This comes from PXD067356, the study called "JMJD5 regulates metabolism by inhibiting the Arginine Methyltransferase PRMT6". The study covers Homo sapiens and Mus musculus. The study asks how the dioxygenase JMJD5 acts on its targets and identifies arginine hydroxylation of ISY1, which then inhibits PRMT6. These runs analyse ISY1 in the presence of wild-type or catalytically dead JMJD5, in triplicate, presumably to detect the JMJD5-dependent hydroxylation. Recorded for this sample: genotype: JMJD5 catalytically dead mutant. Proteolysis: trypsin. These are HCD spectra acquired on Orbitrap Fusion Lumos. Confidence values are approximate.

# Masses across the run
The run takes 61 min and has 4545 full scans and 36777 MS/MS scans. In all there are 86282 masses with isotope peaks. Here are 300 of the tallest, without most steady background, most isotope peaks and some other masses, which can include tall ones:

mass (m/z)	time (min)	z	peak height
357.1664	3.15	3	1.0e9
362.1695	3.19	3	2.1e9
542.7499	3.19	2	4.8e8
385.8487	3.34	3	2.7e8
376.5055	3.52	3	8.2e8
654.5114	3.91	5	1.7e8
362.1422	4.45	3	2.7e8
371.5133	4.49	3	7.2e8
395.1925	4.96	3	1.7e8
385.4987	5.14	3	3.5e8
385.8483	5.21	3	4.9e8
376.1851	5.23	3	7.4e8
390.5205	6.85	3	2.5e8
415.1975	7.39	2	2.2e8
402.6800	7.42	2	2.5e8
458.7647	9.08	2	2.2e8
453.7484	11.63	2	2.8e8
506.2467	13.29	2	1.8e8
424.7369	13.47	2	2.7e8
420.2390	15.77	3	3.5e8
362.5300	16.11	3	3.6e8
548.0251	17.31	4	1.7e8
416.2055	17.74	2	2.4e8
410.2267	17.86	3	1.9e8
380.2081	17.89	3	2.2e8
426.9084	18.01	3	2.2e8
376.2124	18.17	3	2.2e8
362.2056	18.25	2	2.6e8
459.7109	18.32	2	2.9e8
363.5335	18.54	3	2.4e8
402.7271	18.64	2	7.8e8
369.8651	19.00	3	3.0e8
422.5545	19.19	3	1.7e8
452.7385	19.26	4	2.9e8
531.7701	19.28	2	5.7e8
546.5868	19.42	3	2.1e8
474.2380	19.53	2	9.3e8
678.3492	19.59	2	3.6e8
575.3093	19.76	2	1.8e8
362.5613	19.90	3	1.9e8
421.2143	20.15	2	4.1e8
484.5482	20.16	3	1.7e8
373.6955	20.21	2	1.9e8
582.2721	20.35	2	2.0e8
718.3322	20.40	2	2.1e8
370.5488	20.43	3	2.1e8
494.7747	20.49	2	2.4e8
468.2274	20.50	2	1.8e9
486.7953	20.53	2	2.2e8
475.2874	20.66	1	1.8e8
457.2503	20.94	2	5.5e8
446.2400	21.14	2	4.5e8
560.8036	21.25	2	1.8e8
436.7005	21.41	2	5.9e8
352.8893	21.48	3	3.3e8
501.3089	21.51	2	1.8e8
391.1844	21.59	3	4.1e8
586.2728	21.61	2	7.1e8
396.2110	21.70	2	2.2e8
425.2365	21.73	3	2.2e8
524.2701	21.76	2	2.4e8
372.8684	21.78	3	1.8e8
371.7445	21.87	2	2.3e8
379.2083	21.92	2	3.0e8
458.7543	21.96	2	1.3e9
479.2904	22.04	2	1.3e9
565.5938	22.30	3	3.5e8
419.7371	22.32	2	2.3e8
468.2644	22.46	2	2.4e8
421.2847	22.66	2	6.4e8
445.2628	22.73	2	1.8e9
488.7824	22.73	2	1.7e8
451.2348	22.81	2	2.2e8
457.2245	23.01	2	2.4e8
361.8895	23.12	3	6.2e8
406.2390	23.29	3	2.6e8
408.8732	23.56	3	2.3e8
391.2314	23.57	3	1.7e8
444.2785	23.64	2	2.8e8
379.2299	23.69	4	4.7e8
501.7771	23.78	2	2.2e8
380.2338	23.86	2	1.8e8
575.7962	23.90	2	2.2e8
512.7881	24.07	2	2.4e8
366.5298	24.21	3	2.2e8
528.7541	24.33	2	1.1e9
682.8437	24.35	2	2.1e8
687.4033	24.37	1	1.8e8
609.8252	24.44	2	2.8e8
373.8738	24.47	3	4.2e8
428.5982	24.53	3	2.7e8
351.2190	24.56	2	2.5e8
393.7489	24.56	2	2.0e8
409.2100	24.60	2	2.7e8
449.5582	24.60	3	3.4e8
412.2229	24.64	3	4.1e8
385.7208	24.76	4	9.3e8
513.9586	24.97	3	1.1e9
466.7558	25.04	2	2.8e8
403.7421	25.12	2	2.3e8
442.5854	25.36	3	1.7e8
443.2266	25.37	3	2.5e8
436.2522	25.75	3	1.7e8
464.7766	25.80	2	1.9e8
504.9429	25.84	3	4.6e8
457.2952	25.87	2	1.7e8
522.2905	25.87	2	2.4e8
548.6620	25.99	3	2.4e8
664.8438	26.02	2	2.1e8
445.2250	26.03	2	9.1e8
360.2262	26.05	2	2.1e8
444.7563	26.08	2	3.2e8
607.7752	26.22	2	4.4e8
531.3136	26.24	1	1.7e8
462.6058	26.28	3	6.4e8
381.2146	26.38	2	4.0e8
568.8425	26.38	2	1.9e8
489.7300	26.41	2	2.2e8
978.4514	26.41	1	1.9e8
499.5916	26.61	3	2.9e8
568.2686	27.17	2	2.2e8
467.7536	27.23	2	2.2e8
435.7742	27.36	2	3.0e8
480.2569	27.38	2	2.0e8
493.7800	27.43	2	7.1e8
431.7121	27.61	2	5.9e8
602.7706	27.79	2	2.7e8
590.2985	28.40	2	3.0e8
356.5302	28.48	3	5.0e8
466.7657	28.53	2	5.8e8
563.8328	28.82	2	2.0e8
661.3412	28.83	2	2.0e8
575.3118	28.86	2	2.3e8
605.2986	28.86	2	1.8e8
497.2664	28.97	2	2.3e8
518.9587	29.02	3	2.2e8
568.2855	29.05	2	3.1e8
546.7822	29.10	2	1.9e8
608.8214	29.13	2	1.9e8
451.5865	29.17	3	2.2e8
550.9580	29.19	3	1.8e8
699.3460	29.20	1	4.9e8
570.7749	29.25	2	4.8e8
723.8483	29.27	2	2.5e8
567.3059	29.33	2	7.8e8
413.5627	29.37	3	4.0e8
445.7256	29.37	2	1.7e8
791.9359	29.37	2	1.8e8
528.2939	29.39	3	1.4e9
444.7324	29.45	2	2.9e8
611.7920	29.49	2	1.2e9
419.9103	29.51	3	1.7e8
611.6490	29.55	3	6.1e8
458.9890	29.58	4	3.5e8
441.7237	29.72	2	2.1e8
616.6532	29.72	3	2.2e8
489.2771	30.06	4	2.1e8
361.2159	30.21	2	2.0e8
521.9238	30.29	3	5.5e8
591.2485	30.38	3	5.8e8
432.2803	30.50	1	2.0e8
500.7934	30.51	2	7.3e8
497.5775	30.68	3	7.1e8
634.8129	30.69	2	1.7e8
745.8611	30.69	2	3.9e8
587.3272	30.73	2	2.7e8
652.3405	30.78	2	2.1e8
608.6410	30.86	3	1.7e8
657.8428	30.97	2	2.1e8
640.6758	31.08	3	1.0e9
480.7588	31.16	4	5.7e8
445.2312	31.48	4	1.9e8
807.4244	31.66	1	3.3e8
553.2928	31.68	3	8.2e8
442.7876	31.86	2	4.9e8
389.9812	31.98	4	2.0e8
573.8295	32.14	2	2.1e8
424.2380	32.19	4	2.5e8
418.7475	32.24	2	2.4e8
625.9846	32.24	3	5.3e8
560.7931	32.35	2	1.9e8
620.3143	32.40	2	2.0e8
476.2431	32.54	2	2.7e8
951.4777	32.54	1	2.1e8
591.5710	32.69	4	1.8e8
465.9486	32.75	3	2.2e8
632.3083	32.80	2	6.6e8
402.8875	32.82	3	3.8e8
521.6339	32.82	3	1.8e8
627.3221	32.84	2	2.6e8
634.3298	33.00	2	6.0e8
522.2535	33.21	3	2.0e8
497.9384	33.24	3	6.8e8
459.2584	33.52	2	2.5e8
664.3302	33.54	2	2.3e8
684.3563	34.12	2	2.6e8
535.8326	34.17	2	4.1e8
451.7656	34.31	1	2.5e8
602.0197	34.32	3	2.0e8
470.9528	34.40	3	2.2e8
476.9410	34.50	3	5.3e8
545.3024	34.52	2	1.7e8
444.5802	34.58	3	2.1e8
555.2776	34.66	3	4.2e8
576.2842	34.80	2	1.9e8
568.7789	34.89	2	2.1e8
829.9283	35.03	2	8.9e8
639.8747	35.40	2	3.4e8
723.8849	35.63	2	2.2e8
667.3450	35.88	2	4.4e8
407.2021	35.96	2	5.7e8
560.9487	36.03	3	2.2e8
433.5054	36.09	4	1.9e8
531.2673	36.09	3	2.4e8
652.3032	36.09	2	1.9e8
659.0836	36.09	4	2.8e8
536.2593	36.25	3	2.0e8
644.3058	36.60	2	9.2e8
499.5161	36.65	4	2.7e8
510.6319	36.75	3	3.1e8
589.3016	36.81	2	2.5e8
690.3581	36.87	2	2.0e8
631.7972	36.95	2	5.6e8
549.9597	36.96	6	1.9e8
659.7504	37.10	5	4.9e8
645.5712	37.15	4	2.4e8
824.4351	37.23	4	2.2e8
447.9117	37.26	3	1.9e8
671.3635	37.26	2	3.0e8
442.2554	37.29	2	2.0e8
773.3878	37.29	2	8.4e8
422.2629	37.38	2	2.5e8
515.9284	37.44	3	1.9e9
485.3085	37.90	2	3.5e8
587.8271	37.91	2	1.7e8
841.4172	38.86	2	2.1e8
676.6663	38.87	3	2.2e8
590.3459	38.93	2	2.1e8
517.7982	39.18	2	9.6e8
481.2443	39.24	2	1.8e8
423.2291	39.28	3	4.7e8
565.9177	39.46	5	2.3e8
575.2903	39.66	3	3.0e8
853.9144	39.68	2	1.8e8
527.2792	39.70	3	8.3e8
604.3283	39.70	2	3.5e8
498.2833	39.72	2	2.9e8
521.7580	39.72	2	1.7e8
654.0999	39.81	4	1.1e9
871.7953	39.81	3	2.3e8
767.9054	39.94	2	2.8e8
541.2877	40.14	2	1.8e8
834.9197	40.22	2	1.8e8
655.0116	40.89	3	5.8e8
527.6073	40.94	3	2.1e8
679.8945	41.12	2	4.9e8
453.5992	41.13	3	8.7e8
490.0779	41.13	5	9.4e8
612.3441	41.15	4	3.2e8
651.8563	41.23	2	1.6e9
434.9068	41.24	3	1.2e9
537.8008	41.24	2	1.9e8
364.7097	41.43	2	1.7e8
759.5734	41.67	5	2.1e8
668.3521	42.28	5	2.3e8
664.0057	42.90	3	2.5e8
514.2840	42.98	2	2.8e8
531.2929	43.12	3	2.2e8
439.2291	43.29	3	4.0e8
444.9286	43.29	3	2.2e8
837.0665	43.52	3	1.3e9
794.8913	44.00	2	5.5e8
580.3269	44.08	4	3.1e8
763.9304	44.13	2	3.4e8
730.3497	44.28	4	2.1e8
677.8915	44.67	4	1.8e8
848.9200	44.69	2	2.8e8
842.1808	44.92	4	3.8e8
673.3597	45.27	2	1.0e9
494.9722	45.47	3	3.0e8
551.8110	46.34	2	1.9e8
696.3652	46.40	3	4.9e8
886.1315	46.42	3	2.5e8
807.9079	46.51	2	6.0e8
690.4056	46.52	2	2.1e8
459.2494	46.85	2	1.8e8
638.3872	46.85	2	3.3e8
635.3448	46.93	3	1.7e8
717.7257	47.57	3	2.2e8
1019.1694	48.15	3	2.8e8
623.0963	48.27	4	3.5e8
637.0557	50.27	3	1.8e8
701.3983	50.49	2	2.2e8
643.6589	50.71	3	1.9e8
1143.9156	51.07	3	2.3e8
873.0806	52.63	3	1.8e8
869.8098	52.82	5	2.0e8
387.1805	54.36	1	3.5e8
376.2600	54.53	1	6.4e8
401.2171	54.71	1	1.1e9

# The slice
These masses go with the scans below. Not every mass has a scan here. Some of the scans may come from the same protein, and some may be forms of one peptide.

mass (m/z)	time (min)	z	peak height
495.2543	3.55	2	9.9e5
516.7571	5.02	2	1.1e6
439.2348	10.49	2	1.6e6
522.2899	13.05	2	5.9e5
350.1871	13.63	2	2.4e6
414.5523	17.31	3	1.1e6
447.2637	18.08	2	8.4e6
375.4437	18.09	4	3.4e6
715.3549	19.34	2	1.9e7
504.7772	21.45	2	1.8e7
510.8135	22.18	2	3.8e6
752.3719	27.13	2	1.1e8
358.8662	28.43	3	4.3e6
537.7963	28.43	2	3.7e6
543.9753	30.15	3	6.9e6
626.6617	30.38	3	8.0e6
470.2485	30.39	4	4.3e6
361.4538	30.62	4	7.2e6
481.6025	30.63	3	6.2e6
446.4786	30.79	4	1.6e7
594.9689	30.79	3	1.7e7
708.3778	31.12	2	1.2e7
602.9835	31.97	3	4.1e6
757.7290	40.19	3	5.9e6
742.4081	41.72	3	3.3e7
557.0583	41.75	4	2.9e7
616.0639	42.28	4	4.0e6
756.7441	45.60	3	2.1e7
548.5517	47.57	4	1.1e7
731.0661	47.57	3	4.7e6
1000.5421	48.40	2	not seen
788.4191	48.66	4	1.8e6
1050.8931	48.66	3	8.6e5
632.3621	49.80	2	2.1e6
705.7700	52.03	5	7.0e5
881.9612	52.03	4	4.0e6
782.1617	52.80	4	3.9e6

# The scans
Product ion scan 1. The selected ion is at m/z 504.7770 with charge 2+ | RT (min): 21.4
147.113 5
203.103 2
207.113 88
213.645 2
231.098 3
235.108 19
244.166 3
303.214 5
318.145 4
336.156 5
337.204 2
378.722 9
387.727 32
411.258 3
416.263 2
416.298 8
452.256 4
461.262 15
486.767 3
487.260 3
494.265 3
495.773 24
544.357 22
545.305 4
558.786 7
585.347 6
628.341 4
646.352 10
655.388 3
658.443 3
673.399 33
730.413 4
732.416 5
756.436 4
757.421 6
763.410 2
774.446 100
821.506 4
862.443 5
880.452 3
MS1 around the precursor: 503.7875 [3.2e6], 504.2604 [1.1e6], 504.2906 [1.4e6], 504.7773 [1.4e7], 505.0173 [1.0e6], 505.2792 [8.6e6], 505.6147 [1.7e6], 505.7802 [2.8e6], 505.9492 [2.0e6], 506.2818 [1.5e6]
Peaks accounted for: 147.113 y1 +K; 303.214 y2 +R; 416.298 y3 +L; 544.357 y4 +Q; 673.399 y5 +E; 337.204 y5^2; 774.446 y6 +T; 387.727 y6^2; 461.262 y7^2 +F; 235.108 b2 +SF; 336.156 b3 +T; 862.443 b7; 655.388 y5-H2O; 756.436 y6-H2O; 757.421 y6-NH3; 378.722 y6-H2O^2; 452.256 y7-H2O^2; 318.145 b3-H2O; 207.113 a2; 495.773 precursor-H2O^2; 203.103 internal-TE-CO; 231.098 internal-TE
Plausible peptides:
1. SFTEQLRK | almost certain, 99%
From: Protein argonaute-2 (AGO2, Q9UKV8)

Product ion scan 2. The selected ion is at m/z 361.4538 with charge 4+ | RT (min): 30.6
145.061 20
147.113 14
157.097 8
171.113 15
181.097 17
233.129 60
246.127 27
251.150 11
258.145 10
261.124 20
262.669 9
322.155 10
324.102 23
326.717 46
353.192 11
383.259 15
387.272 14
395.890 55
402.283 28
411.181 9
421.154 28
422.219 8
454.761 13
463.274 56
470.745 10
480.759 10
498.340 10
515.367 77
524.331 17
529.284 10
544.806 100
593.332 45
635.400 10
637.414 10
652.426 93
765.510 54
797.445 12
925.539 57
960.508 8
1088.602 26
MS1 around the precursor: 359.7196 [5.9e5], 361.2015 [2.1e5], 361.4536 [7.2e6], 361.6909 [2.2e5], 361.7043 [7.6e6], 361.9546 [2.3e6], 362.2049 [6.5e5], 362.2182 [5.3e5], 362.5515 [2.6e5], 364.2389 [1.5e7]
Peaks accounted for: 147.113 y1 +K; 402.283 y3 +RV; 515.367 y4 +L; 652.426 y5 +H; 326.717 y5^2; 765.510 y6 +L; 383.259 y6^2; 925.539 y7 +C[Carbamidomethyl]; 463.274 y7^2; 1088.602 y8 +Y; 544.806 y8^2; 593.332 y9^2 +P; 395.890 y9^3; 171.113 b2 +IG; 258.145 b3 +S; 498.340 y4-NH3; 635.400 y5-NH3; 454.761 y7-NH3^2; 145.061 internal-GS; 233.129 internal-PY-CO; 251.150 internal-LH; 261.124 internal-PY; 324.102 internal-YC[Carbamidomethyl]; 411.181 internal-C[Carbamidomethyl]LH; 421.154 internal-PYC[Carbamidomethyl]
Plausible peptides:
1. IGSPYC[Carbamidomethyl]LHLRVK | almost certain, 99%
From: Band 4.1-like protein 5 (EPB41L5, Q9HCM4)

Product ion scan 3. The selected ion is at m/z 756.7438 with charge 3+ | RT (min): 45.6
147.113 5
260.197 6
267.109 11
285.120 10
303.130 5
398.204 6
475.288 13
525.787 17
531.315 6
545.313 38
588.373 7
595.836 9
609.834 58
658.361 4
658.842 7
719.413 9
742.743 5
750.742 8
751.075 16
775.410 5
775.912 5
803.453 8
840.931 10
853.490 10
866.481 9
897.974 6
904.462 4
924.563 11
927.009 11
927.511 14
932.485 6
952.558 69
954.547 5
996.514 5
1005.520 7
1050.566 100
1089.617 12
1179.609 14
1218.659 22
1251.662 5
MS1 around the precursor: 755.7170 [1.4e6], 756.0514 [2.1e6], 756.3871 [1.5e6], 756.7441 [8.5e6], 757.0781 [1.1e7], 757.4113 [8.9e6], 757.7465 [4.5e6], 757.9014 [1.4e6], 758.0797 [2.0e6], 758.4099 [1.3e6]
Peaks accounted for: 147.113 y1 +K; 260.197 y2 +L; 475.288 y4 +SQ; 588.373 y5 +I; 719.413 y6 +M; 866.481 y7 +F; 1050.566 y9 +PS; 525.787 y9^2; 1179.609 y10 +E; 658.842 y11^2 +H; 927.009 y16^2; 303.130 b3 +[Carbamyl]-GTT; 853.490 b8; 952.558 b9 +V; 1089.617 b10 +H; 545.313 b10^2; 1218.659 b11 +E; 609.834 b11^2; 658.361 b12^2 +P; 775.410 b14^2 +SF; 840.931 b15^2 +M; 285.120 b3-H2O; 398.204 b4-H2O; 932.485 b17-NH3^2; 996.514 b18-NH3^2; 924.563 a9; 750.742 precursor-H2O^3; 751.075 precursor-NH3^3; 267.109 internal-HE; 775.912 b14^2 13C; 927.511 y16^2 13C
Plausible peptides:
1. [Carbamyl]-GTTLPRIAVHEPSFMISQLK | more likely than not, 80%
From: Stromal interaction molecule 2 (STIM2, Q9P246), if the peptide is right

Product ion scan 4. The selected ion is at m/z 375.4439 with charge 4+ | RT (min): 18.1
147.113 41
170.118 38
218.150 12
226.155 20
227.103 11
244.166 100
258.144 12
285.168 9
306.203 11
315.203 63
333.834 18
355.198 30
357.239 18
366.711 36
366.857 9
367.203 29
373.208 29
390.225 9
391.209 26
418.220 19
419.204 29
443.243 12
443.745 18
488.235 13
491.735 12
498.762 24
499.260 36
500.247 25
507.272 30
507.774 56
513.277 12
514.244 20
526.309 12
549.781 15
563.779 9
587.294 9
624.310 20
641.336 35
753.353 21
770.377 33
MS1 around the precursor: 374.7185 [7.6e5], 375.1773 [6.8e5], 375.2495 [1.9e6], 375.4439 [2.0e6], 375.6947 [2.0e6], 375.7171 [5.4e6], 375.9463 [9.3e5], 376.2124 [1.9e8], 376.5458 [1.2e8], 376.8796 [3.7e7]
Peaks accounted for: 147.113 y1 +K; 373.208 y3 +PE; 514.244 b9^2; 563.779 b10^2 +V; 258.144 y2-H2O; 355.198 y3-H2O
Plausible peptides:
1. [Carbamyl]-RSEGGHRGFVPEK | less likely, 25%
From: Thyroid hormone receptor-associated protein 3 (THRAP3, Q9Y2W1), if the peptide is right

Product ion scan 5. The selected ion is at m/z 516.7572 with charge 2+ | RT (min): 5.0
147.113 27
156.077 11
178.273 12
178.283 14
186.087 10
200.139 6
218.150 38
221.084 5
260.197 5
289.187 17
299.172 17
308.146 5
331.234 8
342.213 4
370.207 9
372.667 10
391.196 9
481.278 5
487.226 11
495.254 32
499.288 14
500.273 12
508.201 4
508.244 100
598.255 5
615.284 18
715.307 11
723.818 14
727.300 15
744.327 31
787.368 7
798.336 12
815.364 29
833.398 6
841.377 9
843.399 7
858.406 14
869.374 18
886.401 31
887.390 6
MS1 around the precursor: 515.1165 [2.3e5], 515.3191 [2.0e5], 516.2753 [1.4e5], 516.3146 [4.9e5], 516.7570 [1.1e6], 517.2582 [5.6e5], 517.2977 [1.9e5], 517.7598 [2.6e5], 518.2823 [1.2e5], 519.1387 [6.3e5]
Peaks accounted for: 147.113 y1 +K; 218.150 y2 +A; 289.187 y3 +A; 833.398 y8; 487.226 b4; 615.284 b5 +Q; 308.146 b5^2; 744.327 b6 +E; 372.667 b6^2; 815.364 b7 +A; 886.401 b8 +A; 200.139 y2-H2O; 598.255 b5-NH3; 727.300 b6-NH3; 798.336 b7-NH3; 869.374 b8-NH3; 787.368 a7; 858.406 a8; 508.244 precursor-NH3^2
Plausible peptides:
1. [Carbamyl]-RGTEQEAAK | highly likely, 90%
From: Thyroid hormone receptor-associated protein 3 (THRAP3, Q9Y2W1)

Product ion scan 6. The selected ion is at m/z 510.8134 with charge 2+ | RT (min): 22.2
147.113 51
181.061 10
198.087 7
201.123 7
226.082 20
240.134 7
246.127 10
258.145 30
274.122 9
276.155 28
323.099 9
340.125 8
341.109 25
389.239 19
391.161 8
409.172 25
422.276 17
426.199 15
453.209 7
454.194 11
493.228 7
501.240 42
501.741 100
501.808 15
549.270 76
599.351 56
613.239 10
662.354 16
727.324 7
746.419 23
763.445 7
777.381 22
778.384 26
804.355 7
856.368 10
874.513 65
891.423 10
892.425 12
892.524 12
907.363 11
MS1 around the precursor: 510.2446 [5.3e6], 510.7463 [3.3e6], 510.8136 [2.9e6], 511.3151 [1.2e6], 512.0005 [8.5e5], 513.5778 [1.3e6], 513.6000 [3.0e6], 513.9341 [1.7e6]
Peaks accounted for: 147.113 y1 +K; 422.276 y3 +FK; 599.351 b5; 746.419 b6 +F; 874.513 b7 +K; 501.808 precursor-H2O^2
Plausible peptides:
1. ITRLDFKK | highly likely, 90%
From: Band 4.1-like protein 5 (EPB41L5, Q9HCM4)
Likely interfering peptide: QNDIC[Carbamidomethyl]IEK (2+), giving 276.155 y2; 389.239 y3; 549.270 y4; 662.354 y5; 777.381 y6; 891.423 y7

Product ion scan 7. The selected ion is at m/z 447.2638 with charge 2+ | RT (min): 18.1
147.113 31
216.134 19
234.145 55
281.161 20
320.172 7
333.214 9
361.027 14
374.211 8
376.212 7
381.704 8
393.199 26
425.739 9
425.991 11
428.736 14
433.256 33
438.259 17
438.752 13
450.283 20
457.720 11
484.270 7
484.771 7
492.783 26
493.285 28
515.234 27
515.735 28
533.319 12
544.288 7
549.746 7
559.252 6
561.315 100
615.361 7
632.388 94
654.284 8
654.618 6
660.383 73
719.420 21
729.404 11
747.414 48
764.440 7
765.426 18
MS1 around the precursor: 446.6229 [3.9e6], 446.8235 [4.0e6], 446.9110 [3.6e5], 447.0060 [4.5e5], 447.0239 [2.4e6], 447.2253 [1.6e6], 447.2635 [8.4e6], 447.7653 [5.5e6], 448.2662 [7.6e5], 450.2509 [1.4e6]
Peaks accounted for: 147.113 y1 +K; 234.145 y2 +S; 333.214 y3 +V; 320.172 b2 +RY; 433.256 b3 +L; 561.315 b4 +Q; 281.161 b4^2; 660.383 b5 +V; 747.414 b6 +S; 374.211 b6^2; 216.134 y2-H2O; 544.288 b4-NH3; 729.404 b6-H2O; 533.319 a4; 632.388 a5; 719.420 a6; 438.259 precursor-H2O^2; 438.752 precursor-NH3^2
Plausible peptides:
1. RYLQVSK | almost certain, 99%
From: Twinkle mtDNA helicase (TWNK, Q96RR1)

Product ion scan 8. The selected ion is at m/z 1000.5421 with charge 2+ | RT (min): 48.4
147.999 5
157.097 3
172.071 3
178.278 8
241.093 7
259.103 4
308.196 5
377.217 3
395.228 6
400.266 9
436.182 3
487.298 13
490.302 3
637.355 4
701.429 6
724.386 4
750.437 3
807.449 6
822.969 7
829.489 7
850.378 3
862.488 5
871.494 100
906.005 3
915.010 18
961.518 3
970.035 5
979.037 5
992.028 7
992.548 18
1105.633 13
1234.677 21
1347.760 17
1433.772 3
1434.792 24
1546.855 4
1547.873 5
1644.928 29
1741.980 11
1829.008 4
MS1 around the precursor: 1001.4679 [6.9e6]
Peaks accounted for: 400.266 y3 +PRK; 487.298 y4 +S; 701.429 y6 +TL; 829.489 y7 +Q; 992.548 y8 +Y; 1105.633 y9 +I; 1234.677 y10 +E; 1347.760 y11 +L; 1434.792 y12 +S; 1547.873 y13 +L; 1644.928 y14 +P; 822.969 y14^2; 1741.980 y15 +P; 871.494 y15^2; 1829.008 y16 +S; 915.010 y16^2; 172.071 b1 +[Carbamyl]-Q; 259.103 b2 +S; 862.488 y15-H2O^2; 906.005 y16-H2O^2; 241.093 b2-H2O; 436.182 b4-NH3; 992.028 precursor-NH3^2; 308.196 internal-PPL; 395.228 internal-SPPL; 637.355 internal-PPLSLE
Plausible peptides:
1. [Carbamyl]-QSPPLSLEIYQTLSPRK | highly likely, 85%
From: Stromal interaction molecule 2 (STIM2, Q9P246)

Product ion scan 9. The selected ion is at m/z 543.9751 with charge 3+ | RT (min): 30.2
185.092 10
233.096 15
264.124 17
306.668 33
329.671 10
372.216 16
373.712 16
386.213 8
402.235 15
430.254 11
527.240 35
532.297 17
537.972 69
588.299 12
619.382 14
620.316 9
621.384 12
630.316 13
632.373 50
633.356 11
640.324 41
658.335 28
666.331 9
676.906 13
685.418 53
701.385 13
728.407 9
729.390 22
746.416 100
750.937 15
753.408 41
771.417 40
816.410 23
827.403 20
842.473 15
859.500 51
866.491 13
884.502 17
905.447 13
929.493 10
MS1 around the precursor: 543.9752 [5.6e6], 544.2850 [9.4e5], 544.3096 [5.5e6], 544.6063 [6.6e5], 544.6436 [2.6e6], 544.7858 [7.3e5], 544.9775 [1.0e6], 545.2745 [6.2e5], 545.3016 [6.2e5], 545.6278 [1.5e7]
Peaks accounted for: 632.373 y5; 746.416 y6 +N; 373.712 y6^2; 859.500 y7 +L; 430.254 y7^2; 621.384 y10^2 +RIL; 685.418 y11^2 +Q; 750.937 y12^2 +M; 658.335 b5; 329.671 b5^2; 771.417 b6 +L; 386.213 b6^2; 884.502 b7 +L; 728.407 y6-H2O; 729.390 y6-NH3; 842.473 y7-NH3; 676.906 y11-NH3^2; 527.240 b4-H2O; 264.124 b4-H2O^2; 640.324 b5-H2O; 753.408 b6-H2O; 866.491 b7-H2O; 233.096 a2; 537.972 precursor-H2O^3
Plausible peptides:
1. EMQRILLNSERLK | almost certain, 99%
From: Phosphatidylinositol 3-kinase regulatory subunit beta (PIK3R2, O00459)

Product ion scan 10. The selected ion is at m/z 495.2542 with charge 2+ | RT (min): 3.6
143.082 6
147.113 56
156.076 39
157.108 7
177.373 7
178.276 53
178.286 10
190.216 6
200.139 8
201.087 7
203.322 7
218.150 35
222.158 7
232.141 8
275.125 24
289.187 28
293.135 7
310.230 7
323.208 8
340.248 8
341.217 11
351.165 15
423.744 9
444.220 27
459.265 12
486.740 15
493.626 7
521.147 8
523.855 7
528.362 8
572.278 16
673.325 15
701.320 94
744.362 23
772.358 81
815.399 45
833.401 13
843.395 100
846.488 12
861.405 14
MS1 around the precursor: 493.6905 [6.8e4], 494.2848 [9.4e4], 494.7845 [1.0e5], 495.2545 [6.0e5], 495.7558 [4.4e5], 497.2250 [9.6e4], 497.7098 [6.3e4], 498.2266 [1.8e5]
Against scan 5, the neutral mass is about 43.01 Da lighter. The peaks in common include scan 5's y1, y2, y3 and y8. Shifted by that mass, divided by the ion's charge: scan 5's b4 to 444.220, b5 to 572.278, b6 to 701.320, b6^2 to 351.165, b7 to 772.358.
Peaks accounted for: 147.113 y1 +K; 218.150 y2 +A; 289.187 y3 +A; 833.401 y8; 444.220 b4; 572.278 b5 +Q; 701.320 b6 +E; 351.165 b6^2; 772.358 b7 +A; 843.395 b8 +A; 200.139 y2-H2O; 673.325 a6; 744.362 a7; 815.399 a8; 486.740 precursor-NH3^2; 143.082 internal-AA; 201.087 internal-EA
Plausible peptides:
1. RGTEQEAAK | almost certain, 99%
From: Thyroid hormone receptor-associated protein 3 (THRAP3, Q9Y2W1)

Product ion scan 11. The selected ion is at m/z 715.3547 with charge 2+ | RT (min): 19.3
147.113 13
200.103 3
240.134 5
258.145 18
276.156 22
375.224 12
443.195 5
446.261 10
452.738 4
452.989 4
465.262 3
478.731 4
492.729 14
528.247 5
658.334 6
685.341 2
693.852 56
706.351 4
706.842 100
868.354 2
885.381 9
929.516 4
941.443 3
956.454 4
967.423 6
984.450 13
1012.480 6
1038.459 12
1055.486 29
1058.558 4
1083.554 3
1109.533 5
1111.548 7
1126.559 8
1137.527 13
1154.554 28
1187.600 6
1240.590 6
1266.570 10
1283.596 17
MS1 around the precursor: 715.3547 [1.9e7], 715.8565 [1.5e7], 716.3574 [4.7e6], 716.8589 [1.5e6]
Peaks accounted for: 147.113 y1 +K; 276.156 y2 +E; 375.224 y3 +V; 446.261 y4 +A; 929.516 y8; 465.262 y8^2; 1058.558 y9 +E; 1187.600 y10 +E; 658.334 y11^2 +Q; 885.381 b7; 443.195 b7^2; 984.450 b8 +V; 492.729 b8^2; 1055.486 b9 +A; 528.247 b9^2; 1154.554 b10 +V; 1283.596 b11 +E; 258.145 y2-H2O; 868.354 b7-NH3; 967.423 b8-NH3; 1038.459 b9-NH3; 1137.527 b10-NH3; 1266.570 b11-NH3; 956.454 a8; 1126.559 a10; 706.351 precursor-H2O^2; 706.842 precursor-NH3^2
Plausible peptides:
1. [Carbamyl]-AQEENRNVAVEK | highly likely, 90%
From: Stromal interaction molecule 2 (STIM2, Q9P246)

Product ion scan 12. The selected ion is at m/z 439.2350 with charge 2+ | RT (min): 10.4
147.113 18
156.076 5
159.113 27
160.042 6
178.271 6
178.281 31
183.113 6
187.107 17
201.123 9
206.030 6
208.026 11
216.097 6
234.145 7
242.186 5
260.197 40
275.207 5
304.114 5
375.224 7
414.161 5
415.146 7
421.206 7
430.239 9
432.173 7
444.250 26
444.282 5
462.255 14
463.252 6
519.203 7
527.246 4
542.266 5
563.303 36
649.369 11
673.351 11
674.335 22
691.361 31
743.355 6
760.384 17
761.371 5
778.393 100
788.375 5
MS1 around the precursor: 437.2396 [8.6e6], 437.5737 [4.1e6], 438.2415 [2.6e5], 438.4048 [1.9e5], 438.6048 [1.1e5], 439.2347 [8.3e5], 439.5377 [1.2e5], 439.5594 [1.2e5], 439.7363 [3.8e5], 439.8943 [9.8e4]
Peaks accounted for: 147.113 y1 +K; 260.197 y2 +L; 375.224 y3 +D; 462.255 y4 +S; 563.303 y5 +T; 691.361 y6 +Q; 778.393 y7 +S; 187.107 b2 +VS; 242.186 y2-H2O; 673.351 y6-H2O; 674.335 y6-NH3; 760.384 y7-H2O; 761.371 y7-NH3; 159.113 a2; 216.097 internal-SQ; 304.114 internal-TSD; 432.173 internal-QTSD
Plausible peptides:
1. VSQTSDLK | almost certain, 99%
From: Protein lin-54 homolog (LIN54, Q6MZP7)

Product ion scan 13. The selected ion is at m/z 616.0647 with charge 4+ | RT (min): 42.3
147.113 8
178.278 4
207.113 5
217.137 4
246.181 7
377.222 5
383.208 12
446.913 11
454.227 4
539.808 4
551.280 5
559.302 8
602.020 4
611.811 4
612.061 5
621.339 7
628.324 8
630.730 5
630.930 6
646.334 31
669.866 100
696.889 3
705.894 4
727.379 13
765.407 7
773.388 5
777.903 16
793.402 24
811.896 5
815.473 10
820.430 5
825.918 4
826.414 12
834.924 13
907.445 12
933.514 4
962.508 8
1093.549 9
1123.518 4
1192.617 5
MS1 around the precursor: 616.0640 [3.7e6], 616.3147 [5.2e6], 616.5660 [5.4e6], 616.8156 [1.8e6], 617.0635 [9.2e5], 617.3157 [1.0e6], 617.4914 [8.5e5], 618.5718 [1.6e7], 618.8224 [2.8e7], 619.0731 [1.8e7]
Peaks accounted for: 147.113 y1 +K; 246.181 y2 +V; 377.222 y3 +M; 539.808 y9^2; 621.339 y10^2 +Y; 669.866 y11^2 +P; 446.913 y11^3; 727.379 y12^2 +D; 777.903 y13^2 +T; 834.924 y14^2 +N; 559.302 b5; 646.334 b6 +S; 793.402 b7 +F; 907.445 b8 +N; 454.227 b8^2; 1123.518 b10 +TD; 962.508 y8-NH3; 825.918 y14-H2O^2; 826.414 y14-NH3^2; 628.324 b6-H2O; 217.137 a2; 765.407 a7; 611.811 precursor-NH3^4; 612.061 precursor-NH3^4 13C
Plausible peptides:
1. LMRSASFNTDPYVREFGIMVK | almost certain, 99%
From: Protein argonaute-2 (AGO2, Q9UKV8)

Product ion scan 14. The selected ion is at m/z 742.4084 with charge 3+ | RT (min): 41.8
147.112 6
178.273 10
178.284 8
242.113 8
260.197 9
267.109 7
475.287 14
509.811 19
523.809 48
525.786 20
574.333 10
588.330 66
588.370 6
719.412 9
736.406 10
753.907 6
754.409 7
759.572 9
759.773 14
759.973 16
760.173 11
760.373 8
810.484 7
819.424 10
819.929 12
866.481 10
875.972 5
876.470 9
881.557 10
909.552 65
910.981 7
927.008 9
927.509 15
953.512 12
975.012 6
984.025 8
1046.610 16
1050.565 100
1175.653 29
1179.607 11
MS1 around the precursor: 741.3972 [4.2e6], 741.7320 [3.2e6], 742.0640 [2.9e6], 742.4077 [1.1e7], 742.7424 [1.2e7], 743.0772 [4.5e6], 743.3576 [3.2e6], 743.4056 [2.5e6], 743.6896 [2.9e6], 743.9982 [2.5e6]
Peaks accounted for: 147.112 y1 +K; 260.197 y2 +L; 475.287 y4 +SQ; 588.370 y5 +I; 719.412 y6 +M; 866.481 y7 +F; 953.512 y8 +S; 1050.565 y9 +P; 525.786 y9^2; 1179.607 y10 +E; 927.008 y16^2; 810.484 b8; 909.552 b9 +V; 1046.610 b10 +H; 523.809 b10^2; 1175.653 b11 +E; 588.330 b11^2; 753.907 b14^2 +PSF; 819.424 b15^2 +M; 875.972 b16^2 +I; 242.113 b3-H2O; 881.557 a9; 736.406 precursor-H2O^3; 267.109 internal-HE; 754.409 b14^2 13C; 819.929 b15^2 13C; 876.470 b16^2 13C; 927.509 y16^2 13C
Plausible peptides:
1. GTTLPRIAVHEPSFMISQLK | almost certain, 99%
From: Stromal interaction molecule 2 (STIM2, Q9P246)

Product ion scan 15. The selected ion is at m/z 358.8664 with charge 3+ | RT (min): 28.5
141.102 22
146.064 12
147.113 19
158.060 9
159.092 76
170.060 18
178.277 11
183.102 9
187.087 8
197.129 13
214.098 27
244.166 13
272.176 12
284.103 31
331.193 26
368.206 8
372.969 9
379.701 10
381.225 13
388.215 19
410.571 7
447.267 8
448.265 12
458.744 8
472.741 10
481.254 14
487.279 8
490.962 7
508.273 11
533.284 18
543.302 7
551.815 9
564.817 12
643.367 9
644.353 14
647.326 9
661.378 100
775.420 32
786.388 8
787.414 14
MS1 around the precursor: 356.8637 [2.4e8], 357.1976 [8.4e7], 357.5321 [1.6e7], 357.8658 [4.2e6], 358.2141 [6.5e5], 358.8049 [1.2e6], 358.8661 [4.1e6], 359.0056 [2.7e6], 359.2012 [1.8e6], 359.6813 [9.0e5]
Peaks accounted for: 147.113 y1 +K; 661.378 y5; 331.193 y5^2; 775.420 y6 +N; 388.215 y6^2; 481.254 y7^2 +W; 644.353 y5-NH3; 379.701 y6-NH3^2; 472.741 y7-NH3^2; 272.176 a2; 368.206 internal-NPR; 159.092 imm W
Plausible peptides:
1. LWNPRNFK | almost certain, 99%
From: Ubiquitin carboxyl-terminal hydrolase 39 (USP39, Q53GS9)

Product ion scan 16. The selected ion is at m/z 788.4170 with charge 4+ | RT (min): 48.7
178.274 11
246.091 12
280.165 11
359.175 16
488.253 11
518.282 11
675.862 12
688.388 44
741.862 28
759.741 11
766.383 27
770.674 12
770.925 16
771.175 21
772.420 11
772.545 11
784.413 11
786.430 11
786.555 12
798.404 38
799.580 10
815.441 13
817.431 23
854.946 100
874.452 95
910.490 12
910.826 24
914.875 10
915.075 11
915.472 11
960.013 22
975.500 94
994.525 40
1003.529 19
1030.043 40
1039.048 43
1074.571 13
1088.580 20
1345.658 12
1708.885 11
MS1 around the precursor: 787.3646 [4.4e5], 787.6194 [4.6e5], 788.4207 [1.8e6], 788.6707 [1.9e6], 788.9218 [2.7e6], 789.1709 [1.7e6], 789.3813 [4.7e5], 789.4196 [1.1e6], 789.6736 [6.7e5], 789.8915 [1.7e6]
Peaks accounted for: 518.282 y4; 688.388 y6 +GI; 817.431 y7 +E; 874.452 y8 +G; 975.500 y9 +T; 488.253 y9^2; 1074.571 y10 +V; 246.091 b2 +NM; 359.175 b3 +I; 1345.658 b11; 741.862 b12^2 +H; 798.404 b13^2 +I; 1708.885 b14 +I; 854.946 b14^2; 960.013 b16^2 +PI; 1003.529 b17^2 +S; 1039.048 b18^2 +A; 1088.580 b19^2 +V; 759.741 b20^3 +T; 994.525 b17-H2O^2; 1030.043 b18-H2O^2
Plausible peptides:
1. NMIPERTVEFQHIIPISAVTGEGIEELK | almost certain, 99%
From: GTP-binding protein 10 (GTPBP10, A4D1E9)

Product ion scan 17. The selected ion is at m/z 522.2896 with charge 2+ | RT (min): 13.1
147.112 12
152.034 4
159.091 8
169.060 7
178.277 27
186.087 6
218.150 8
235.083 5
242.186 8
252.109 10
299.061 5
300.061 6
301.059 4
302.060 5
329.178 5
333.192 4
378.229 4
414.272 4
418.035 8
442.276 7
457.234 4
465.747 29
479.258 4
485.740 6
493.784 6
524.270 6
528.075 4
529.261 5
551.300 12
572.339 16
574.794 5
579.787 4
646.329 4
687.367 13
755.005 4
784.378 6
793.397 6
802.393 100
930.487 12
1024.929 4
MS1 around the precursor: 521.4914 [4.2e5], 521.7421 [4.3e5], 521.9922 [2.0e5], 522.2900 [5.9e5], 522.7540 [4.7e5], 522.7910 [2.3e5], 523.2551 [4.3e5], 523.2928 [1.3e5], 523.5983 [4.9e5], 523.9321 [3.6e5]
Peaks accounted for: 147.112 y1 +K; 218.150 y2 +A; 414.272 y4 +PV; 572.339 y6 +TG; 687.367 y7 +D; 802.393 y8 +D; 930.487 y9 +K; 465.747 y9^2; 242.186 b2 +IK; 784.378 y8-H2O; 457.234 y9-NH3^2
Plausible peptides:
1. IKDDTGPVAK | almost certain, 99%
From: Twinkle mtDNA helicase (TWNK, Q96RR1)

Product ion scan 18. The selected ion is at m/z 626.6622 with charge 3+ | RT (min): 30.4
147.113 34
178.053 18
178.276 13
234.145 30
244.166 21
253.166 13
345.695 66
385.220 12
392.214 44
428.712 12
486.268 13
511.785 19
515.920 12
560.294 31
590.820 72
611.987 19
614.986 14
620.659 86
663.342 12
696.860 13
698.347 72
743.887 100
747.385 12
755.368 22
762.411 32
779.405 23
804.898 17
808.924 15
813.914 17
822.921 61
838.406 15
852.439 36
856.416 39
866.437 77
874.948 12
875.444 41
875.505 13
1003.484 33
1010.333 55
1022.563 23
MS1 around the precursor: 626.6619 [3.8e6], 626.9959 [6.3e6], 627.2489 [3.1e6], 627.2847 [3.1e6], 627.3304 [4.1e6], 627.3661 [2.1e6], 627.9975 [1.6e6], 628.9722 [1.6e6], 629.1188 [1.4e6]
Peaks accounted for: 147.113 y1 +K; 234.145 y2 +S; 392.214 y4 +AS; 663.342 y6 +RD; 762.411 y7 +V; 1022.563 y9 +FL; 511.785 y9^2; 590.820 y11^2 +GT; 696.860 y13^2 +PD; 747.385 y14^2 +T; 804.898 y15^2 +D; 385.220 b3 +LRD; 486.268 b4 +T; 698.347 b6 +PD; 755.368 b7 +G; 856.416 b8 +T; 428.712 b8^2; 1003.484 b9 +F; 743.887 b13^2; 779.405 b14^2 +A; 822.921 b15^2 +S; 866.437 b16^2 +S; 253.166 b2-NH3; 838.406 b8-H2O; 813.914 b15-H2O^2; 620.659 precursor-H2O^3
Plausible peptides:
1. LRDTPDGTFLVRDASSK | almost certain, 99%
From: Phosphatidylinositol 3-kinase regulatory subunit beta (PIK3R2, O00459)

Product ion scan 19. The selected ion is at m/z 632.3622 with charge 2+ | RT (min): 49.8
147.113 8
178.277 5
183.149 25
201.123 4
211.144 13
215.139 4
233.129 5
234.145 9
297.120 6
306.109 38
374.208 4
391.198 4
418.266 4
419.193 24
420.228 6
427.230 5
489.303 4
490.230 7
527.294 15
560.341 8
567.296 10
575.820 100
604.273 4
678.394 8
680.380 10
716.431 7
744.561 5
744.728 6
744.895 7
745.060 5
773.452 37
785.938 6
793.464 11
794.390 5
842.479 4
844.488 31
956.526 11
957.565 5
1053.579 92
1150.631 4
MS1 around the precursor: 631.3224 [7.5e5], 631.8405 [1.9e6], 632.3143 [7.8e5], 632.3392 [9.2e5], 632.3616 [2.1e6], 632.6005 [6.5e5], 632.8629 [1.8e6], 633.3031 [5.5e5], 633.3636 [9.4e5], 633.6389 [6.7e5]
Peaks accounted for: 147.113 y1 +K; 420.228 y3 +C[Carbamidomethyl]I; 567.296 y4 +F; 680.380 y5 +I; 793.464 y6 +L; 956.526 y7 +Y; 1053.579 y8 +P; 527.294 y8^2; 1150.631 y9 +P; 575.820 y9^2; 211.144 b2 +LP; 183.149 a2; 374.208 internal-PYL; 794.390 internal-PYLIFC[Carbamidomethyl]
Plausible peptides:
1. LPPYLIFC[Carbamidomethyl]IK | almost certain, 99%
From: Ubiquitin carboxyl-terminal hydrolase 39 (USP39, Q53GS9)

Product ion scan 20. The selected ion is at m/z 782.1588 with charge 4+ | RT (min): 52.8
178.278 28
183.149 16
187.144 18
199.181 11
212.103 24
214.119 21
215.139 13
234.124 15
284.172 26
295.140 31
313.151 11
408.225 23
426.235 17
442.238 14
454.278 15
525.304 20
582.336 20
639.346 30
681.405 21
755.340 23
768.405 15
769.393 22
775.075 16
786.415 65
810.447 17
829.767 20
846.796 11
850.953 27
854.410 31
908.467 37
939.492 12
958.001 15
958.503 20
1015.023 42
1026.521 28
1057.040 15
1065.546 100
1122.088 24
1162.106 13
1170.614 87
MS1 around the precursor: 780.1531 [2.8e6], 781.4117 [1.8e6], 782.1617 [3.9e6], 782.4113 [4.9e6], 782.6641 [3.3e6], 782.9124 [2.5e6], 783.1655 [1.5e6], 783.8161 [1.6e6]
Peaks accounted for: 284.172 y2 +HK; 454.278 y4 +AV; 582.336 y5 +Q; 681.405 y6 +V; 810.447 y7 +E; 939.492 y8 +E; 1026.521 y9 +S; 850.953 y14^2; 908.467 y15^2 +D; 958.001 y16^2 +V; 1015.023 y17^2 +N; 1065.546 y18^2 +T; 1122.088 y19^2 +I; 1170.614 y20^2 +P; 829.767 y21^3 +F; 212.103 b2 +NP; 313.151 b3 +T; 426.235 b4 +I; 525.304 b5 +V; 639.346 b6 +N; 786.415 b7 +F; 1057.040 y18-NH3^2; 1162.106 y20-NH3^2; 295.140 b3-H2O; 408.225 b4-H2O; 768.405 b7-H2O; 769.393 b7-NH3; 187.144 internal-TI-CO; 214.119 internal-VN; 215.139 internal-TI; 958.503 y16^2 13C
Plausible peptides:
1. NPTIVNFPITNVDLREYLSEEVQAVHK | highly likely, 90%
2. PNTIVNFPITNVDLREYLSEEVQAVHK | less likely, 5%
These differ by one swap of neighbours.
From: Ubiquitin carboxyl-terminal hydrolase 39 (USP39, Q53GS9)

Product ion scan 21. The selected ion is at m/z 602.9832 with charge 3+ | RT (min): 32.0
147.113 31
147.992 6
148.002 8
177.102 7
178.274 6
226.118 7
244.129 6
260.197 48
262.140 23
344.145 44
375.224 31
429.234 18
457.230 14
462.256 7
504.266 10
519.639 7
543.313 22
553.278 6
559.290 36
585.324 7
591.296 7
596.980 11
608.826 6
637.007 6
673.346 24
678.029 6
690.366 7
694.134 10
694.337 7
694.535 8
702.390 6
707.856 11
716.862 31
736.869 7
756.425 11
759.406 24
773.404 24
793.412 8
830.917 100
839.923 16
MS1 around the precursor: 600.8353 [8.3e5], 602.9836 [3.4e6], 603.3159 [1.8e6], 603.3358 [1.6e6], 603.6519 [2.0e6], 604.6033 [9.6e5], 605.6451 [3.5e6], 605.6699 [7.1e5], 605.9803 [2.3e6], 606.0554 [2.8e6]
Peaks accounted for: 147.113 y1 +K; 262.140 y2 +D; 375.224 y3 +L; 462.256 y4 +S; 591.296 y5 +E; 690.366 y6 +V; 553.278 y10^2; 702.390 b6; 559.290 b10^2; 608.826 b11^2 +V; 673.346 b12^2 +E; 716.862 b13^2 +S; 773.404 b14^2 +L; 830.917 b15^2 +D; 244.129 y2-H2O; 736.869 y13-NH3^2; 793.412 y14-NH3^2; 707.856 b13-H2O^2; 177.102 a2; 596.980 precursor-H2O^3; 344.145 internal-DVE; 429.234 internal-VESL
Plausible peptides:
1. GFLLRDRGSDVESLDK | highly likely, 90%
From: ATP-dependent zinc metalloprotease YME1L1 (YME1L1, Q96TA2)

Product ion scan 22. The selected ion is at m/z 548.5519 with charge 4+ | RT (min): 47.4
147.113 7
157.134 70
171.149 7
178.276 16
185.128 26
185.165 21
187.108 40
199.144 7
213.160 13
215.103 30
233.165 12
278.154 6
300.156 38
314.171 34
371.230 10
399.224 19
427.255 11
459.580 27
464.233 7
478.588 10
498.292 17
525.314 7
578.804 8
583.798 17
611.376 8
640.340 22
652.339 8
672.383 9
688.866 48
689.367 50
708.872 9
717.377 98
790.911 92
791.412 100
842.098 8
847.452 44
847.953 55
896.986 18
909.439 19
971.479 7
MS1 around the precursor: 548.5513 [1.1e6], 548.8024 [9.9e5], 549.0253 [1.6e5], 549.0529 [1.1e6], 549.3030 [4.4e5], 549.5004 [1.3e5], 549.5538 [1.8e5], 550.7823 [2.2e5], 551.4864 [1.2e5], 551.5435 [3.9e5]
Peaks accounted for: 147.113 y1 +K; 278.154 y2 +M; 464.233 y3 +W; 909.439 y7; 583.798 y9^2 +TR; 640.340 y10^2 +L; 688.866 y11^2 +P; 459.580 y11^3; 717.377 y12^2 +G; 478.588 y12^3; 790.911 y13^2 +F; 847.452 y14^2 +L; 896.986 y15^2 +V; 185.128 b2 +AL; 300.156 b3 +D; 399.224 b4 +V; 498.292 b5 +V; 611.376 b6 +L; 157.134 a2; 371.230 a4; 171.149 internal-VV-CO; 185.165 internal-VL-CO; 187.108 internal-DV-CO; 199.144 internal-VV; 213.160 internal-VL; 215.103 internal-DV; 314.171 internal-DVV; 427.255 internal-LDVV; 689.367 y11^2 13C; 791.412 y13^2 13C; 847.953 y14^2 13C
Plausible peptides:
1. ALDVVLFGPLTRPPHNWMK | almost certain, 99%
From: Stromal interaction molecule 2 (STIM2, Q9P246)

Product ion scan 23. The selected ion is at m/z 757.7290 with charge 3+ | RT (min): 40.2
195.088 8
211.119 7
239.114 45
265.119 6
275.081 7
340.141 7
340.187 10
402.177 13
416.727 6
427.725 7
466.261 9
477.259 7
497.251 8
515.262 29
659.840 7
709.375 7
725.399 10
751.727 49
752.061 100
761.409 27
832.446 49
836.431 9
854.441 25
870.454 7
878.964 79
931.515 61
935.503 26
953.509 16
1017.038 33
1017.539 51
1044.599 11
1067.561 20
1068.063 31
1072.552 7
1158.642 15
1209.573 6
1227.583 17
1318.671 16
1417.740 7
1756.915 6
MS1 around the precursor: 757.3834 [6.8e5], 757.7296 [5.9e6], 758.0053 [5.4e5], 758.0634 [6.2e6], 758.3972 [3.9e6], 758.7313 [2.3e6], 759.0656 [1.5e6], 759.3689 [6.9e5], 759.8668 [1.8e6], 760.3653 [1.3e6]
Peaks accounted for: 761.409 y6; 832.446 y7 +A; 416.727 y7^2; 931.515 y8 +V; 466.261 y8^2; 1044.599 y9 +I; 1158.642 y10 +N; 1318.671 y11 +C[Carbamidomethyl]; 659.840 y11^2; 1417.740 y12 +V; 709.375 y12^2; 1756.915 y15 +PLE; 878.964 y15^2; 935.503 y16^2 +L; 1017.038 y17^2 +Y; 1067.561 y18^2 +T; 239.114 b2 +HT; 402.177 b3 +Y; 515.262 b4 +L; 725.399 b6 +PL; 854.441 b7 +E; 427.725 b7^2; 953.509 b8 +V; 477.259 b8^2; 1227.583 b10 +C[Carbamidomethyl]N; 870.454 y15-NH3^2; 497.251 b4-H2O; 836.431 b7-H2O; 1209.573 b10-H2O; 211.119 a2; 751.727 precursor-H2O^3; 752.061 precursor-NH3^3; 265.119 internal-TY; 275.081 internal-C[Carbamidomethyl]N; 340.187 internal-PLE; 1017.539 y17^2 13C; 1068.063 y18^2 13C
Plausible peptides:
1. HTYLPLEVC[Carbamidomethyl]NIVAGQRC[Carbamidomethyl]IK | almost certain, 99%
From: Protein argonaute-2 (AGO2, Q9UKV8) (or a close relative)

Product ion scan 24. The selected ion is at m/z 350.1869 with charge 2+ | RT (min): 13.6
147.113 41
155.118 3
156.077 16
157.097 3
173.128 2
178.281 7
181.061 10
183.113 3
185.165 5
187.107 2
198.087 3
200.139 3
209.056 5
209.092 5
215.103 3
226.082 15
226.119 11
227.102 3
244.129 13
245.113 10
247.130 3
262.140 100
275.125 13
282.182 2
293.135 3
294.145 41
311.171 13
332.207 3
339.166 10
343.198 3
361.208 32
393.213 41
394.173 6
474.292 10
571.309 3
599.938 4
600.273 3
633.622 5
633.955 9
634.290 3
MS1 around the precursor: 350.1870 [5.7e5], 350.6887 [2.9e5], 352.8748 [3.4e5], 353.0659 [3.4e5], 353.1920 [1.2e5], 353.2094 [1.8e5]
Peaks accounted for: 147.113 y1 +K; 262.140 y2 +D; 361.208 y3 +V; 474.292 y4 +I; 226.082 b3 +[Gln->pyro-Glu]-QGG; 339.166 b4 +I; 244.129 y2-H2O; 245.113 y2-NH3; 343.198 y3-H2O; 571.309 y6-NH3; 209.056 b3-NH3; 198.087 a3; 311.171 a4; 187.107 internal-VD-CO; 215.103 internal-VD
Plausible peptides:
1. [Gln->pyro-Glu]-QGGIVDK | highly likely, 95%
From: Membrane-associated guanylate kinase, WW and PDZ domain-containing protein 2 (MAGI2, Q86UL8)

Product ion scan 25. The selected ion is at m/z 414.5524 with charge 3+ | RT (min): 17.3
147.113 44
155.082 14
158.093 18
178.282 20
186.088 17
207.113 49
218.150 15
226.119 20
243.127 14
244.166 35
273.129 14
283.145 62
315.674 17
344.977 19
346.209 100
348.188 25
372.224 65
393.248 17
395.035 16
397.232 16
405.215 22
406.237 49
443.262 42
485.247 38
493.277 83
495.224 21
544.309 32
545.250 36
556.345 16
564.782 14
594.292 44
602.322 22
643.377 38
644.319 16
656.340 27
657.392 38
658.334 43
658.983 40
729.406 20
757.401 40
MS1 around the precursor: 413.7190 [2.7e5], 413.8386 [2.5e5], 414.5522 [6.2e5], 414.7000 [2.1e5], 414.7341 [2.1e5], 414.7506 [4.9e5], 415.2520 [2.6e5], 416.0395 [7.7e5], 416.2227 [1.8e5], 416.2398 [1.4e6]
Peaks accounted for: 147.113 y1 +K; 348.188 y3 +SN; 485.247 y4 +H; 243.127 y4^2; 564.782 y9^2; 545.250 b4; 273.129 b4^2; 658.334 b5 +L; 757.401 b6 +V; 729.406 a6
Plausible peptides:
1. LC[Carbamidomethyl]RDLVHSNK | almost certain, 99%
From: Thyroid hormone receptor-associated protein 3 (THRAP3, Q9Y2W1)

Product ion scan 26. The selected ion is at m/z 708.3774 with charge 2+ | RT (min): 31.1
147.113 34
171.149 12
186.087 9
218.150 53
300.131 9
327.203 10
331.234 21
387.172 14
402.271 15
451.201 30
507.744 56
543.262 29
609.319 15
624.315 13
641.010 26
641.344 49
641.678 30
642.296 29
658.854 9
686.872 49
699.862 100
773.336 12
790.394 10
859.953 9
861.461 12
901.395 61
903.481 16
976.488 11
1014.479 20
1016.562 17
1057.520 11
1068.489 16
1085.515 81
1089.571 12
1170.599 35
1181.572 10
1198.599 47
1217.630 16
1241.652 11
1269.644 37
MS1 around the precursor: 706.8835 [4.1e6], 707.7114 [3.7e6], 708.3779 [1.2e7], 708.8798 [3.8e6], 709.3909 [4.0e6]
Peaks accounted for: nothing assigned
Plausible peptides: no confident match

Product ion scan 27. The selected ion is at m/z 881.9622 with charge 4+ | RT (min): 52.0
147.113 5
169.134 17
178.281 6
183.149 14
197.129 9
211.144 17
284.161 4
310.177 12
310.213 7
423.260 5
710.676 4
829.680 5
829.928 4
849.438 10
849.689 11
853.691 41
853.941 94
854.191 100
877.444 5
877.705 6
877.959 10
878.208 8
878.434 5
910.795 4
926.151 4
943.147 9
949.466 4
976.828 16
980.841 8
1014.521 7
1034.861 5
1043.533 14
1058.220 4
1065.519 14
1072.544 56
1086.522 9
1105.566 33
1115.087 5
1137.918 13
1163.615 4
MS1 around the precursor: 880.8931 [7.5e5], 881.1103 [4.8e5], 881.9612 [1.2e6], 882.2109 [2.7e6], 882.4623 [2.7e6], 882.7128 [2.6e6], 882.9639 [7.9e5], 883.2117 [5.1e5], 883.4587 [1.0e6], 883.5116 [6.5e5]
Peaks accounted for: 147.113 y1 +K; 310.177 y2 +Y; 423.260 y3 +L; 878.434 y6 +EYY; 949.466 y7 +A; 1086.522 y8 +H; 1065.519 y17^2; 710.676 y17^3; 943.147 y23^3; 976.828 y24^3 +T; 1014.521 y25^3 +L; 1043.533 y26^3 +S; 1105.566 y28^3 +VS; 1137.918 y29^3 +P; 853.691 y29^4; 211.144 b2 +LP; 310.213 b3 +V; 926.151 b25^3; 1034.861 b27^3 +YY; 183.149 a2; 877.705 precursor-NH3^4; 169.134 internal-PV-CO; 197.129 internal-PV; 284.161 internal-PVS; 853.941 y29^4 13C; 854.191 y29^4 13C2; 877.959 precursor-NH3^4 13C; 878.208 precursor-NH3^4 13C2
Plausible peptides:
1. LPVSSLTISRLIDNISSREEIDHAEYYLYK | almost certain, 99%
From: Small ribosomal subunit protein mS27 (MRPS27, Q92552)

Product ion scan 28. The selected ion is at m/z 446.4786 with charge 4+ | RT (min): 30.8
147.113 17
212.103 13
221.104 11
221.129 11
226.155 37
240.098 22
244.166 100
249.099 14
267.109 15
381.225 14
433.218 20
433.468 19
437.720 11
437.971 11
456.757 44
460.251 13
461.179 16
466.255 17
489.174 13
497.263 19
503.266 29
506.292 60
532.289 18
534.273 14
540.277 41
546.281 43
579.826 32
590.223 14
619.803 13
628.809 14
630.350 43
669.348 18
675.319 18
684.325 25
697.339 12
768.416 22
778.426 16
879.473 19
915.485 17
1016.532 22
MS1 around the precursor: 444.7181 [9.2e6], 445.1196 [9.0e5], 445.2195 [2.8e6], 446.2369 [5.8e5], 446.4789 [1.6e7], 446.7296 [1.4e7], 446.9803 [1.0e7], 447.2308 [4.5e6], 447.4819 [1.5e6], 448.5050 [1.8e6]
Peaks accounted for: 147.113 y1 +K; 244.166 y2 +P; 381.225 y3 +H; 456.757 y7^2; 506.292 y8^2 +V; 579.826 y9^2 +F; 630.350 y10^2 +T; 466.255 y11^3 +H; 226.155 y2-H2O; 240.098 b2-H2O; 532.289 internal-FRLD
Plausible peptides:
1. EQEHTFVFRLDHPK | almost certain, 99%
From: Band 4.1-like protein 5 (EPB41L5, Q9HCM4)

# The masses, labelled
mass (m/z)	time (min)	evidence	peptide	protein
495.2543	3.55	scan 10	RGTEQEAAK	THRAP3
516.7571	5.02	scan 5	[Carbamyl]-RGTEQEAAK	THRAP3
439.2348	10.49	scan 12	VSQTSDLK	LIN54
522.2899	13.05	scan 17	IKDDTGPVAK	TWNK
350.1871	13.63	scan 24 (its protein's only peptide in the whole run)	[Gln->pyro-Glu]-QGGIVDK	MAGI2 (rests on one peptide)
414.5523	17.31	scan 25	LC[Carbamidomethyl]RDLVHSNK	THRAP3
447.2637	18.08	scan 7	RYLQVSK	TWNK
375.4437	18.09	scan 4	[Carbamyl]-RSEGGHRGFVPEK (only a guess)	THRAP3, if the peptide is right
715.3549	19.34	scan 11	[Carbamyl]-AQEENRNVAVEK	STIM2
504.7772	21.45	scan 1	SFTEQLRK	AGO2
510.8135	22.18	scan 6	ITRLDFKK	EPB41L5
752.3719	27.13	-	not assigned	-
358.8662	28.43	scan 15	LWNPRNFK	USP39
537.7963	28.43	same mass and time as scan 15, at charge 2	LWNPRNFK	USP39
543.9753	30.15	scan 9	EMQRILLNSERLK	PIK3R2
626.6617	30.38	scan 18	LRDTPDGTFLVRDASSK	PIK3R2
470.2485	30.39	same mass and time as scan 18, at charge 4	LRDTPDGTFLVRDASSK	PIK3R2
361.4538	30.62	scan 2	IGSPYC[Carbamidomethyl]LHLRVK	EPB41L5
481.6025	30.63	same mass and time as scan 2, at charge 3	IGSPYC[Carbamidomethyl]LHLRVK	EPB41L5
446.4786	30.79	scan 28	EQEHTFVFRLDHPK	EPB41L5
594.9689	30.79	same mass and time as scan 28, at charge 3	EQEHTFVFRLDHPK	EPB41L5
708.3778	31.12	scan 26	not assigned	-
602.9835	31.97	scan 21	GFLLRDRGSDVESLDK	YME1L1
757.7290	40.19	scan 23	HTYLPLEVC[Carbamidomethyl]NIVAGQRC[Carbamidomethyl]IK	AGO2 (or a close relative)
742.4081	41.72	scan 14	GTTLPRIAVHEPSFMISQLK	STIM2
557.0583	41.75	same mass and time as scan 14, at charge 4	GTTLPRIAVHEPSFMISQLK	STIM2
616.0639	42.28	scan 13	LMRSASFNTDPYVREFGIMVK	AGO2
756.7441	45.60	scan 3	[Carbamyl]-GTTLPRIAVHEPSFMISQLK (uncertain)	STIM2, if the peptide is right
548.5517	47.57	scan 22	ALDVVLFGPLTRPPHNWMK	STIM2
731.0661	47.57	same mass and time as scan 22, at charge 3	ALDVVLFGPLTRPPHNWMK	STIM2
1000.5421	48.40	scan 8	[Carbamyl]-QSPPLSLEIYQTLSPRK	STIM2
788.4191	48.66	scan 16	NMIPERTVEFQHIIPISAVTGEGIEELK	GTPBP10
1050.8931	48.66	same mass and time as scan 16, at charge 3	NMIPERTVEFQHIIPISAVTGEGIEELK	GTPBP10
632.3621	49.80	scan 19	LPPYLIFC[Carbamidomethyl]IK	USP39
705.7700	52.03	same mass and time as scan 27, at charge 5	LPVSSLTISRLIDNISSREEIDHAEYYLYK	MRPS27
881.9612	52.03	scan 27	LPVSSLTISRLIDNISSREEIDHAEYYLYK	MRPS27
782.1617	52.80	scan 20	NPTIVNFPITNVDLREYLSEEVQAVHK	USP39

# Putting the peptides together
- Scans 1, 13 and 23: 3 peptides of Protein argonaute-2 (AGO2, Q9UKV8). These scans cover residues 336-354, 382-402 and 469-476 of its 859 residues. 1 of the peptides could also come from a close relative.
- Scans 2, 6 and 28: 3 peptides of Band 4.1-like protein 5 (EPB41L5, Q9HCM4). These scans cover residues 110-121, 271-278 and 294-307 of its 733 residues.
- Scans 5, 10 and 25: 2 peptides of Thyroid hormone receptor-associated protein 3 (THRAP3, Q9Y2W1). These scans cover residues 593-602 and 660-668 of its 955 residues. Scan 4 may belong here too.
- Scans 7 and 17: 2 peptides of Twinkle mtDNA helicase (TWNK, Q96RR1). These scans cover residues 601-607 and 641-650 of its 684 residues.
- Scans 8, 11, 14 and 22: 4 peptides of Stromal interaction molecule 2 (STIM2, Q9P246). These scans cover residues 165-184, 198-216, 272-283 and 608-624 of its 746 residues. Scan 3 may belong here too.
- Scans 9 and 18: 2 peptides of Phosphatidylinositol 3-kinase regulatory subunit beta (PIK3R2, O00459). These scans cover residues 344-360 and 517-529 of its 728 residues.
- Scans 15, 19 and 20: 3 peptides of Ubiquitin carboxyl-terminal hydrolase 39 (USP39, Q53GS9). These scans cover residues 284-291, 446-455 and 467-493 of its 565 residues.